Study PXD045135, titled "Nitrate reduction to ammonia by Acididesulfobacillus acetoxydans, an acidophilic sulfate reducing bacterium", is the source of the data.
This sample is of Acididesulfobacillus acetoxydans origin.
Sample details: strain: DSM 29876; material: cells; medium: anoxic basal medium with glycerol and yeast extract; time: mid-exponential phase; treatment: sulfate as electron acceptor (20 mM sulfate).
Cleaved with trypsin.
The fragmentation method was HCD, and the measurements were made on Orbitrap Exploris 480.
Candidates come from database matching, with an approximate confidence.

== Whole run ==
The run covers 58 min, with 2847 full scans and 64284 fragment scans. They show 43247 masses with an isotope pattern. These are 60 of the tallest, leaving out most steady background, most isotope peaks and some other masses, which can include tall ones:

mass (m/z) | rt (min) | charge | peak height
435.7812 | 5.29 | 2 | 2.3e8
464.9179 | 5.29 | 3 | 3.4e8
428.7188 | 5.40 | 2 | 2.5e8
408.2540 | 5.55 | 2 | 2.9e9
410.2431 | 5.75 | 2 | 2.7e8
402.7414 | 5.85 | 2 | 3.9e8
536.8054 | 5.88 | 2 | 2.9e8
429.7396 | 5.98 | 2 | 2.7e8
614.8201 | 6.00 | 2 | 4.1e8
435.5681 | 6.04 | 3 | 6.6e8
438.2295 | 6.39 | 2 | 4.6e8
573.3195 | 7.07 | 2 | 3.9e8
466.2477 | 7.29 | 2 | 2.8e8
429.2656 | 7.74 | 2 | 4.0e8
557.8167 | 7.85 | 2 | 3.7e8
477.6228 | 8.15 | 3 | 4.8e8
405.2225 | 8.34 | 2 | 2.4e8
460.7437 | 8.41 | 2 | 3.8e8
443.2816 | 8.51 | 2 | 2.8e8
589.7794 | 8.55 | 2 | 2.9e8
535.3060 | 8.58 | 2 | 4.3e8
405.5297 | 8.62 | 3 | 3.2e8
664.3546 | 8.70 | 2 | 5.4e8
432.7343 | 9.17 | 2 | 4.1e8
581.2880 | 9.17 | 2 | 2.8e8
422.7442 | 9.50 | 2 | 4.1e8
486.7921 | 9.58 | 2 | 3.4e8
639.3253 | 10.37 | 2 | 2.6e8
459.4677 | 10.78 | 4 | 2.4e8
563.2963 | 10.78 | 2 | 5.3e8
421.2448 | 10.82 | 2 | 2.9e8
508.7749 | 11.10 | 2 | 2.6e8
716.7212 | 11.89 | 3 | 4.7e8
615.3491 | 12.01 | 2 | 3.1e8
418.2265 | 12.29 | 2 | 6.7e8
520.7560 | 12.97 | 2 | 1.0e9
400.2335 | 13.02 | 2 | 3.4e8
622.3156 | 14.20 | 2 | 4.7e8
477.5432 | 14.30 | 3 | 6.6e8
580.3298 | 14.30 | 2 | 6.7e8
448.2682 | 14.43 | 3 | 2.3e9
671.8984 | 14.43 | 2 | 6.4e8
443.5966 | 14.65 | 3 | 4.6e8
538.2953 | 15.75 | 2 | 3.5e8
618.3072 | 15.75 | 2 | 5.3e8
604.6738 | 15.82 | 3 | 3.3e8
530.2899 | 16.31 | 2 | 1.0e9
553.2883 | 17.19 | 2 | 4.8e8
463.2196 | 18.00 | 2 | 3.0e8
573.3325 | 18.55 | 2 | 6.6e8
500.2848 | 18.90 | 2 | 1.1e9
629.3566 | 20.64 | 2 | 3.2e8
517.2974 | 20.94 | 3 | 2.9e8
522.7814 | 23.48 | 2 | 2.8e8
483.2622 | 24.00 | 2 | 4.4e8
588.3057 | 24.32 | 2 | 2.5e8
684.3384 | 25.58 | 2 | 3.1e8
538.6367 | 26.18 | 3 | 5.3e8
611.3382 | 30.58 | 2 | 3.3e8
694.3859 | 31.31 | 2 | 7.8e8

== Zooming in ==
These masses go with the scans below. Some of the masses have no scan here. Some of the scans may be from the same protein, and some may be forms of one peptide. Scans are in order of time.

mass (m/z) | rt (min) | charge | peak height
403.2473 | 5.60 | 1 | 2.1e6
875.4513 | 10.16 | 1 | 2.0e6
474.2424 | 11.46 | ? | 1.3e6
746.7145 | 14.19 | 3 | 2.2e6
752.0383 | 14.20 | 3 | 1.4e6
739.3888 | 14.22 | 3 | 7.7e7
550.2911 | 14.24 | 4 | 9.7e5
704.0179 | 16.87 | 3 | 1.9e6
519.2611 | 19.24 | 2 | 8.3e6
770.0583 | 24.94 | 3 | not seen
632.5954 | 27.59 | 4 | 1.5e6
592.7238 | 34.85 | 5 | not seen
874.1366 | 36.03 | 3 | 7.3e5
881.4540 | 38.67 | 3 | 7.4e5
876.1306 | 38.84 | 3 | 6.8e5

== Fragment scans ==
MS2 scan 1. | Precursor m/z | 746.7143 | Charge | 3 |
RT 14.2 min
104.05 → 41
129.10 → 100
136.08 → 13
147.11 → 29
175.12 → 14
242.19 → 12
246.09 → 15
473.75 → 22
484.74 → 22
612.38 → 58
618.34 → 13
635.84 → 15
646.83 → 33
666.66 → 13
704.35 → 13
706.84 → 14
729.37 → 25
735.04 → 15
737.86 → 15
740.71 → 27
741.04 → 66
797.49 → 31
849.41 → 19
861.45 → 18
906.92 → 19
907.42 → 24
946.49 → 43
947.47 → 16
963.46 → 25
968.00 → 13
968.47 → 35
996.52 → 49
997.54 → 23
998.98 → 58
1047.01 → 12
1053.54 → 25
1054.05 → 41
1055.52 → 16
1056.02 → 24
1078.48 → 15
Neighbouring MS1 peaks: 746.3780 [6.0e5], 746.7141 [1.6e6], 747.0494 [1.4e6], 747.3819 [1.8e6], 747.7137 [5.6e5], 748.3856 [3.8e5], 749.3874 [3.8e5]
First choice: KLALDVADNKSDPGEATTAATK with a sodium ion in place of a proton (+21.982 Da) (unlocalised), low; alternatively MNGNVYRQDYAQGKPTGPLK selected as M+1, very low
Different peptides fit this precursor.
Protein: Extracellular ligand-binding receptor (DEACI_0435, A0A8S0XAH4), if the peptide is right
Assignments, assuming the first: y1-H2O at 129.10, y1 at 147.11, b2 at 242.19, y10^2 at 473.75, b12^2 at 646.83, y14^2 at 706.84, precursor-H2O^3 at 740.71, precursor-NH3^3 at 741.04, y17^2 at 849.41, y18^2 at 906.92, y18^2 iso1 at 907.42, y10 at 946.49, y19^2 at 963.46, y20^2 at 998.98, y21-NH3^2 at 1047.01, y21^2 at 1055.52, y21^2 iso1 at 1056.02

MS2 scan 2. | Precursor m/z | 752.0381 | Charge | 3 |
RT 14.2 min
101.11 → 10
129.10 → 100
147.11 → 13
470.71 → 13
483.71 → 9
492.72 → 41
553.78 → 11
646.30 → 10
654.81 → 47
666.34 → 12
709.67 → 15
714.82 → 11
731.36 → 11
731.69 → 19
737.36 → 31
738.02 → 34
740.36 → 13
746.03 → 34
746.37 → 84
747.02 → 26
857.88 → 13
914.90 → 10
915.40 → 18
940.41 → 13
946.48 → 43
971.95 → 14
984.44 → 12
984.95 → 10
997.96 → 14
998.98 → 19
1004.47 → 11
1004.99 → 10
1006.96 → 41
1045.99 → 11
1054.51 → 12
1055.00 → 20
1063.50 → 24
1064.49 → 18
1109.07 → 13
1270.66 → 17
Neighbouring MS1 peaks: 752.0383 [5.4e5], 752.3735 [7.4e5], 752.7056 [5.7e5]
First choice: KLALDVADNKSDPGEATTAATK + a calcium ion in place of two protons (+37.947 Da) (site open), low
Protein: Extracellular ligand-binding receptor (DEACI_0435, A0A8S0XAH4), if the peptide is right
Assignments: a1 at 101.11, y1-H2O at 129.10, y1 at 147.11, y10-H2O^2 at 483.71, y10^2 at 492.72, y14^2 at 714.82, precursor-H2O^3 at 746.03, precursor-NH3^3 at 746.37, y18^2 at 914.90, y18^2 iso1 at 915.40, y10 at 984.44, y20-H2O^2 at 997.96, y20^2 at 1006.96, b21-NH3^2 at 1045.99, b21^2 at 1054.51, y21-NH3^2 at 1055.00, y21^2 at 1063.50, b12 at 1270.66

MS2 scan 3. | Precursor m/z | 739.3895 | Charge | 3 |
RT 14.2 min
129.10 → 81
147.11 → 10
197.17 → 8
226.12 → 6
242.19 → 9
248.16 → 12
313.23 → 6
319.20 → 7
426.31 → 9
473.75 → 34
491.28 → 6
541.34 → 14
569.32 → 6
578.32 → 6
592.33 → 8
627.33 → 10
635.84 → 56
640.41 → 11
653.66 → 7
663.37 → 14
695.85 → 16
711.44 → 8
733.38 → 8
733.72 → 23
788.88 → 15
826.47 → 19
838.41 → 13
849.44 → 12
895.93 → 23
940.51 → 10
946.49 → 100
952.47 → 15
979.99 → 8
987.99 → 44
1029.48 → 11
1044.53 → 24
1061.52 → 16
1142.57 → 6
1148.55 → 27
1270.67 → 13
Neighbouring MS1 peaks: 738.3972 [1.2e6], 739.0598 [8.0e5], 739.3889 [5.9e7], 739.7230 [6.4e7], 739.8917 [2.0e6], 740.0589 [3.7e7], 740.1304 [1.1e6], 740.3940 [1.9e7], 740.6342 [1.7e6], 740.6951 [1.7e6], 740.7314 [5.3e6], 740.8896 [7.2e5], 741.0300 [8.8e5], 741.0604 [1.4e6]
First choice: KLALDVADNKSDPGEATTAATK, very high
Protein: Extracellular ligand-binding receptor (DEACI_0435, A0A8S0XAH4)
Assignments: y1-H2O at 129.10, y1 at 147.11, b2 at 242.19, y2 at 248.16, b3 at 313.23, y3 at 319.20, b4 at 426.31, y10^2 at 473.75, y5 at 491.28, b5 at 541.34, b11-H2O^2 at 569.32, b11^2 at 578.32, y6 at 592.33, b12-NH3^2 at 627.33, b12^2 at 635.84, b6 at 640.41, y7 at 663.37, y14^2 at 695.85, b7 at 711.44, precursor-H2O^3 at 733.38, precursor-NH3^3 at 733.72, y16^2 at 788.88, b8 at 826.47, y17^2 at 838.41, y9 at 849.44, y18^2 at 895.93, b9 at 940.51, y10 at 946.49, y19^2 at 952.47, y20^2 at 987.99, y21^2 at 1044.53, y11 at 1061.52, y12 at 1148.55, b12 at 1270.67

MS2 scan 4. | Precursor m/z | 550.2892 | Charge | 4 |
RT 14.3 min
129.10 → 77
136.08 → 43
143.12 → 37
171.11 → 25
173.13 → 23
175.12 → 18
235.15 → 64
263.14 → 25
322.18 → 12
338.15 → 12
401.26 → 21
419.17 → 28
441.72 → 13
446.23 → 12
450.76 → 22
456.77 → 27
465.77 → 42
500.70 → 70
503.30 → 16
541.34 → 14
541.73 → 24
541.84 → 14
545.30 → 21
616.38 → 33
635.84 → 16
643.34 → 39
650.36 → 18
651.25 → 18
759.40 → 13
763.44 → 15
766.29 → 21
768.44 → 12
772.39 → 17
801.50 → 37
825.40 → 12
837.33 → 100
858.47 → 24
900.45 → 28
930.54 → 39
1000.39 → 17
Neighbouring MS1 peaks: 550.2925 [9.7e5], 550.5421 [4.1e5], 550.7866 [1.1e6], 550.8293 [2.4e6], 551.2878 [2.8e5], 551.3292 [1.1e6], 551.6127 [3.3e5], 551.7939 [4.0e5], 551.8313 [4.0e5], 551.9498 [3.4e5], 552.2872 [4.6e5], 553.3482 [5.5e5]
First choice: unassigned

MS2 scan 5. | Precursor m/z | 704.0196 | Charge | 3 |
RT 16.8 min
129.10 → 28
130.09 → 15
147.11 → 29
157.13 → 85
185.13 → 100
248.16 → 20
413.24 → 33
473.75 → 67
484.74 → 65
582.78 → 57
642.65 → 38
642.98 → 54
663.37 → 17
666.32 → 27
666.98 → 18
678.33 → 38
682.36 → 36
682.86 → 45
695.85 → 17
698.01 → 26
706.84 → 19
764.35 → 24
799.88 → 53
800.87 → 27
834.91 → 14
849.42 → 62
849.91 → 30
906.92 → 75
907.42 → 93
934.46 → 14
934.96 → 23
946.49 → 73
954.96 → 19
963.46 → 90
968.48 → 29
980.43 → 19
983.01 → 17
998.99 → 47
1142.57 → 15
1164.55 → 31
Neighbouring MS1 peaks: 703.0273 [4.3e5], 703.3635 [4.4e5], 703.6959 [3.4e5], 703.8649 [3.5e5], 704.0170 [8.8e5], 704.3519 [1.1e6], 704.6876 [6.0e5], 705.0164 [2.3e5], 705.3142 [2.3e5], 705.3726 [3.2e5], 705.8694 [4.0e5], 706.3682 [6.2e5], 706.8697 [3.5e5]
Compared with scan 3, this peptide measures about 106.11 Da lighter. Recurring here: that scan's y1, y2, y7, y10, y10^2 and y14^2. Shifted by that mass, divided by the ion's charge: that scan's b12 to 1164.55 (b11 here), b12^2 to 582.78 (b11^2 here).
First choice: LALDVADNKSDPGEATTAATK, carrying a sodium ion in place of a proton (+21.982 Da) at an undetermined site, high
Protein: Extracellular ligand-binding receptor (DEACI_0435, A0A8S0XAH4)
Assignments: y1-H2O at 129.10, y1-NH3 at 130.09, y1 at 147.11, a2 at 157.13, b2 at 185.13, y2 at 248.16, b4 at 413.24, y10^2 at 473.75, b11^2 at 582.78, y7 at 663.37, y20^3 at 666.32, y14^2 at 695.85, precursor-H2O^3 at 698.01, y15^2 at 764.35, y16^2 at 799.88, y18^2 at 906.92, y18^2 iso1 at 907.42, y10 at 946.49, y19-NH3^2 at 954.96, y19^2 at 963.46, y20^2 at 998.99, b11 at 1164.55

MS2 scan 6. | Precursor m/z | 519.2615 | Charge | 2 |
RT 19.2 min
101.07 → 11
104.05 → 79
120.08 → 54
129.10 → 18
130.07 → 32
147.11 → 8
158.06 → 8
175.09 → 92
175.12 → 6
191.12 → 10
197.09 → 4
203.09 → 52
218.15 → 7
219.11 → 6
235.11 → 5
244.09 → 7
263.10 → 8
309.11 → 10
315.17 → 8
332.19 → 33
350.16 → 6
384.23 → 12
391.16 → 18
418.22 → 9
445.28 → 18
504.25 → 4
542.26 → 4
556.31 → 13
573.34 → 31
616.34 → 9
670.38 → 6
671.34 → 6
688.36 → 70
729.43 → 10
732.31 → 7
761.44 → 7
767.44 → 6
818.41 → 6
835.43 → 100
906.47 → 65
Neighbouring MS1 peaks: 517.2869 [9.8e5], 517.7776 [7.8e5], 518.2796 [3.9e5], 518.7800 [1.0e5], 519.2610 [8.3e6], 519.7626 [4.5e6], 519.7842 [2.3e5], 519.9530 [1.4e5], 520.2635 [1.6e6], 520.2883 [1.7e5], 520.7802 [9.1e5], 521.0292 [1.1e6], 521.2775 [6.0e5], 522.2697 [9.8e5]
First choice: MAFDQINAK, very high
Protein: Extracellular ligand-binding receptor (DEACI_0435, A0A8S0XAH4)
Assignments: imm(Q) at 101.07, imm(M) at 104.05, imm(F) at 120.08, y1-H2O at 129.10, y1 at 147.11, a2 at 175.09, internal AF-CO at 191.12, b2 at 203.09, y2 at 218.15, internal AF at 219.11, internal FD-CO at 235.11, internal DQ at 244.09, internal FD at 263.10, y3-NH3 at 315.17, y3 at 332.19, b3 at 350.16, internal FDQ at 391.16, y7^2 at 418.22, y4 at 445.28, internal FDQI at 504.25, y5-NH3 at 556.31, y5 at 573.34, y6-NH3 at 671.34, y6 at 688.36, y7-NH3 at 818.41, y7 at 835.43, y8 at 906.47

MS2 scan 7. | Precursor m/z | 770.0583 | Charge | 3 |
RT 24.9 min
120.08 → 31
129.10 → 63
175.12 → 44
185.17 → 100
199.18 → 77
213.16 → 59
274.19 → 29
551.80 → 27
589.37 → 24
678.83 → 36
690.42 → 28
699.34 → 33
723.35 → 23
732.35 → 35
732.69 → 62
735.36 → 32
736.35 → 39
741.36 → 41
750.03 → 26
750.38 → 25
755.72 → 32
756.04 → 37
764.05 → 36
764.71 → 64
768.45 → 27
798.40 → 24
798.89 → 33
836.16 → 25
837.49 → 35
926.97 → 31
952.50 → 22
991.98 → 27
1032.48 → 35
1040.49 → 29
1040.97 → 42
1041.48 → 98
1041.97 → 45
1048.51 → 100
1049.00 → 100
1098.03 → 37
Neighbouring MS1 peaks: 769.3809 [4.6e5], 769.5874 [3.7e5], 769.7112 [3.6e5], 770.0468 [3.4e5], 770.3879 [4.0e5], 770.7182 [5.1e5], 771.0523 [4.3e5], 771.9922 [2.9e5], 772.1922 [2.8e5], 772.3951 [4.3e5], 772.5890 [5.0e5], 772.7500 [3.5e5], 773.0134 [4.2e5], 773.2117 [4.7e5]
First choice: IVDQEKYASGDKDFTSILTR + a sodium ion in place of a proton (+21.982 Da) (site open), low
Protein: Extracellular ligand-binding receptor (DEACI_0435, A0A8S0XAH4), if the peptide is right
Assignments: imm(F) at 120.08, y1 at 175.12, a2 at 185.17, b2 at 213.16, y5 at 589.37, b12^2 at 678.83, y6 at 690.42, y18^3 at 699.34, precursor-H2O^3 at 764.05, y14^2 at 798.40, y7 at 837.49, y16^2 at 926.97, y8 at 952.50, y18^2 at 1048.51, y19^2 at 1098.03

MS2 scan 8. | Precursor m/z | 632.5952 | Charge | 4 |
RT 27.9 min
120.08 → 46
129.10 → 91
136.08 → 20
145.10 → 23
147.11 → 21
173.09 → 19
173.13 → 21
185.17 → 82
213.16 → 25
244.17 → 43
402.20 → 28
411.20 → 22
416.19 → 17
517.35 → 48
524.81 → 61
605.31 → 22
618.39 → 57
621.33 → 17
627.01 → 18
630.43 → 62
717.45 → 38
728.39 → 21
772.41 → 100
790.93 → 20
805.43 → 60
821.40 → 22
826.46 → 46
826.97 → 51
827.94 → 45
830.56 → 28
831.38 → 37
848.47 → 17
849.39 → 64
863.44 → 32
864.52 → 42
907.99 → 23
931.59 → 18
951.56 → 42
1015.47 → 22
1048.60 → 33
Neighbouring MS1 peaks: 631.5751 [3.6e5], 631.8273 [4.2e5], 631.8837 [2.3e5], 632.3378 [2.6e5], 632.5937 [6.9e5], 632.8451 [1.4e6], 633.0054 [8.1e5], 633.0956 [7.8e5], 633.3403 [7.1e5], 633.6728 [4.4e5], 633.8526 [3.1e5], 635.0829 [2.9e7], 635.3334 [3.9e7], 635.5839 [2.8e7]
First choice: IVDQEKYASGDKDFTSILTRIK, high
Protein: Extracellular ligand-binding receptor (DEACI_0435, A0A8S0XAH4)
Assignments: imm(F) at 120.08, y1-H2O at 129.10, imm(Y) at 136.08, y1 at 147.11, a2 at 185.17, b2 at 213.16, y4 at 517.35, y5 at 630.43, y20^3 at 772.41, y14^2 at 790.93, y21^3 at 805.43, y15^2 at 826.46, y15^2 iso1 at 826.97, y7 at 830.56, b15^2 at 849.39, y16^2 at 907.99, y8 at 931.59

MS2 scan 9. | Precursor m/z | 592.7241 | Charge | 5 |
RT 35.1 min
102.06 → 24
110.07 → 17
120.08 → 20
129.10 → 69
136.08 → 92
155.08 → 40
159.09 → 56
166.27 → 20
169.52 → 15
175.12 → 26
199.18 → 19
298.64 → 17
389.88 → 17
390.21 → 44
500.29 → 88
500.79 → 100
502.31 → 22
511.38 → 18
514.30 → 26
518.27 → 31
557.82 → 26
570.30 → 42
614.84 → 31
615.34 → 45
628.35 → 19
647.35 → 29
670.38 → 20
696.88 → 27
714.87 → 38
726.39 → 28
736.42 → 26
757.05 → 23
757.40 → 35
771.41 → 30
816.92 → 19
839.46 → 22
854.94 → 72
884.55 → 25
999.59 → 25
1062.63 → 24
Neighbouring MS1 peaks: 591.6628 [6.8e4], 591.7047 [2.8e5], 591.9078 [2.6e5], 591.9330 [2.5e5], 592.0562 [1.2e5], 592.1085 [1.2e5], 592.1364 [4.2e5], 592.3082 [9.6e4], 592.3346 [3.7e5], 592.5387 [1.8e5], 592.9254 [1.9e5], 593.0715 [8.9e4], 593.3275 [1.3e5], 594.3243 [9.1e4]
First choice: IKGTNPDLIWLPGYYNDDGLIVKQAR, high
Protein: Extracellular ligand-binding receptor (DEACI_0435, A0A8S0XAH4)
Assignments: imm(Y) at 136.08, internal PG at 155.08, imm(W) at 159.09, y1 at 175.12, y9^2 at 500.29, y9^2 iso1 at 500.79, y4 at 502.31, b5 at 514.30, y10^2 at 557.82, y15^3 at 570.30, y11^2 at 614.84, y11^2 iso1 at 615.34, b7 at 726.39, b8 at 839.46, y15^2 at 854.94, y8 at 884.55, y9 at 999.59

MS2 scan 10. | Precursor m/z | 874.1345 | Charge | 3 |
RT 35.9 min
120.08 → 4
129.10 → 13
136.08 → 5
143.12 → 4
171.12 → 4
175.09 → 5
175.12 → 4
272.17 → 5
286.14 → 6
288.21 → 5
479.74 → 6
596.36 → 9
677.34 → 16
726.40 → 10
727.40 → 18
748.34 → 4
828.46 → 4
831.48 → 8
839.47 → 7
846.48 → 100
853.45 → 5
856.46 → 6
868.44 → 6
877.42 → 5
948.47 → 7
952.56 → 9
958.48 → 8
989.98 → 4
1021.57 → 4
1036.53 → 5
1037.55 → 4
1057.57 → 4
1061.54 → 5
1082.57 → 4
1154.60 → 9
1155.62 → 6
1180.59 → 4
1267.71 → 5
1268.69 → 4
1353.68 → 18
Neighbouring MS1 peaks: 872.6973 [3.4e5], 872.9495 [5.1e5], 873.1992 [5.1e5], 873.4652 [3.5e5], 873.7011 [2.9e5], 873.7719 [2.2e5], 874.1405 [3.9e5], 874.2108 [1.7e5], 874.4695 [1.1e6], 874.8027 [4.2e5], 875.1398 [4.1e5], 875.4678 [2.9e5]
First choice: IKGTNPDLIW[Oxidation]LPGYYNDDGLIVK, low
Protein: Extracellular ligand-binding receptor (DEACI_0435, A0A8S0XAH4), if the peptide is right
Assignments: y1-H2O at 129.10, imm(Y) at 136.08, internal DGL at 286.14, y12^2 at 677.34, b8 at 839.47, y8-NH3 at 856.46, precursor-NH3^3 at 868.44, b9 at 952.56, y9 at 1036.53, b10 at 1154.60, b11 at 1267.71, y12 at 1353.68

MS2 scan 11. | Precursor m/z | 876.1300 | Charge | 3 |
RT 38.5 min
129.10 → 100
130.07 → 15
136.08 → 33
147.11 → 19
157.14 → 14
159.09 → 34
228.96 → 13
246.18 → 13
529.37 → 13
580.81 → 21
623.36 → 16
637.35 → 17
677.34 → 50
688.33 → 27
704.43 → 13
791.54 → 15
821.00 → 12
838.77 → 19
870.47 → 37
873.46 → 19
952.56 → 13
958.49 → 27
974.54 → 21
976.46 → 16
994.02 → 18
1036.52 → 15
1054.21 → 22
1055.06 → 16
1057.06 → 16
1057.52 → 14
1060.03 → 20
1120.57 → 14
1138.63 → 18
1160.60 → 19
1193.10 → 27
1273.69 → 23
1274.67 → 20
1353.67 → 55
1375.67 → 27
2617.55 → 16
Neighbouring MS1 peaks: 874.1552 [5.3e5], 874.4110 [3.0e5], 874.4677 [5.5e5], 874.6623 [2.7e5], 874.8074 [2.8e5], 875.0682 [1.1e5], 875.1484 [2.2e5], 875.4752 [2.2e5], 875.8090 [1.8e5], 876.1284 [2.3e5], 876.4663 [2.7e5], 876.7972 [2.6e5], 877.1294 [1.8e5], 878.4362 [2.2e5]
First choice: IKGTNPDLIWLPGYYNDDGLIVK plus a sodium ion in place of a proton (+21.982 Da), site not determined, low
Protein: Extracellular ligand-binding receptor (DEACI_0435, A0A8S0XAH4), if the peptide is right
Assignments: y1-H2O at 129.10, imm(Y) at 136.08, y1 at 147.11, imm(W) at 159.09, y2 at 246.18, y5 at 529.37, b10^2 at 580.81, b11^2 at 637.35, y12^2 at 677.34, y8 at 873.46, b9 at 974.54, y9 at 1036.52, b10 at 1160.60, y21^2 at 1193.10, b11 at 1273.69, y12 at 1353.67

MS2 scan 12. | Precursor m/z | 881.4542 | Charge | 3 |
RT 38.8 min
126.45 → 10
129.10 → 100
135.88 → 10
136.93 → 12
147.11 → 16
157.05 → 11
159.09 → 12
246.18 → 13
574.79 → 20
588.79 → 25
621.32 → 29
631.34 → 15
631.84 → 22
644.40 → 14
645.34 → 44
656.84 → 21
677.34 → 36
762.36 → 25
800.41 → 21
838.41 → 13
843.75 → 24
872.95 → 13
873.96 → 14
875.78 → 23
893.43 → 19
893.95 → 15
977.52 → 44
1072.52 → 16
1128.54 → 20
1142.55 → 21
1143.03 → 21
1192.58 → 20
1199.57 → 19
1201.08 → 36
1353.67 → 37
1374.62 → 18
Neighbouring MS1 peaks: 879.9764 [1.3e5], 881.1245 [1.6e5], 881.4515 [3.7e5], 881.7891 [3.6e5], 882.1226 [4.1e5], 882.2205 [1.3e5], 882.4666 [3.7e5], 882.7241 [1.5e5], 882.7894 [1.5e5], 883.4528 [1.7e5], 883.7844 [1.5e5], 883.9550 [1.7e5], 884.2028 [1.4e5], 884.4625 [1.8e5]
First choice: IKGTNPDLIWLPGYYNDDGLIVK and a potassium ion in place of a proton (+37.956 Da), position not fixed by the fragments, low
Protein: Extracellular ligand-binding receptor (DEACI_0435, A0A8S0XAH4), if the peptide is right
Assignments: y1-H2O at 129.10, y1 at 147.11, imm(W) at 159.09, y2 at 246.18, b10^2 at 588.79, y6 at 644.40, b11^2 at 645.34, y12^2 at 677.34, y22^3 at 843.75, precursor-NH3^3 at 875.78, b20^2 at 1142.55, y21-NH3^2 at 1192.58, y21^2 at 1201.08, y12 at 1353.67

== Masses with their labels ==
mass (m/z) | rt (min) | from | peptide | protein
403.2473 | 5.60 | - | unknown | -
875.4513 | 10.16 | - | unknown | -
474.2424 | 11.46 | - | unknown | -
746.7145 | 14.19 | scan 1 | KLALDVADNKSDPGEATTAATK plus a sodium ion in place of a proton (+21.982 Da), site not determined (only a guess) | Extracellular ligand-binding receptor (A0A8S0XAH4), if the peptide is right
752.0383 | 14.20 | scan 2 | KLALDVADNKSDPGEATTAATK, carrying a calcium ion in place of two protons (+37.947 Da) at an undetermined site (only a guess) | Extracellular ligand-binding receptor (A0A8S0XAH4), if the peptide is right
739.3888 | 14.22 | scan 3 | KLALDVADNKSDPGEATTAATK | Extracellular ligand-binding receptor (A0A8S0XAH4)
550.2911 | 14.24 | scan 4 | unknown | -
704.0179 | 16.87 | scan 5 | LALDVADNKSDPGEATTAATK, carrying a sodium ion in place of a proton (+21.982 Da) at an undetermined site | Extracellular ligand-binding receptor (A0A8S0XAH4)
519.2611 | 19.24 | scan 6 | MAFDQINAK | Extracellular ligand-binding receptor (A0A8S0XAH4)
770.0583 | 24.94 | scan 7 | IVDQEKYASGDKDFTSILTR plus a sodium ion in place of a proton (+21.982 Da), site not determined (only a guess) | Extracellular ligand-binding receptor (A0A8S0XAH4), if the peptide is right
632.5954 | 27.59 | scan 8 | IVDQEKYASGDKDFTSILTRIK | Extracellular ligand-binding receptor (A0A8S0XAH4)
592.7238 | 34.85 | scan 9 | IKGTNPDLIWLPGYYNDDGLIVKQAR | Extracellular ligand-binding receptor (A0A8S0XAH4)
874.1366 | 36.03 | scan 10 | IKGTNPDLIW[Oxidation]LPGYYNDDGLIVK (only a guess) | Extracellular ligand-binding receptor (A0A8S0XAH4), if the peptide is right
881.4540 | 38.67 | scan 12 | IKGTNPDLIWLPGYYNDDGLIVK with a potassium ion in place of a proton (+37.956 Da); the site is not settled (only a guess) | Extracellular ligand-binding receptor (A0A8S0XAH4), if the peptide is right
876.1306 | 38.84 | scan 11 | IKGTNPDLIWLPGYYNDDGLIVK with a sodium ion in place of a proton (+21.982 Da) (unlocalised) (only a guess) | Extracellular ligand-binding receptor (A0A8S0XAH4), if the peptide is right

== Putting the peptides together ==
- Scans 3, 5, 6, 8 and 9: 5 peptides of Extracellular ligand-binding receptor (DEACI_0435, A0A8S0XAH4). These scans cover residues 61-69, 77-98 and 208-253 of its 390 residues. Scans 1, 2, 7, 10, 11 and 12 may belong here too.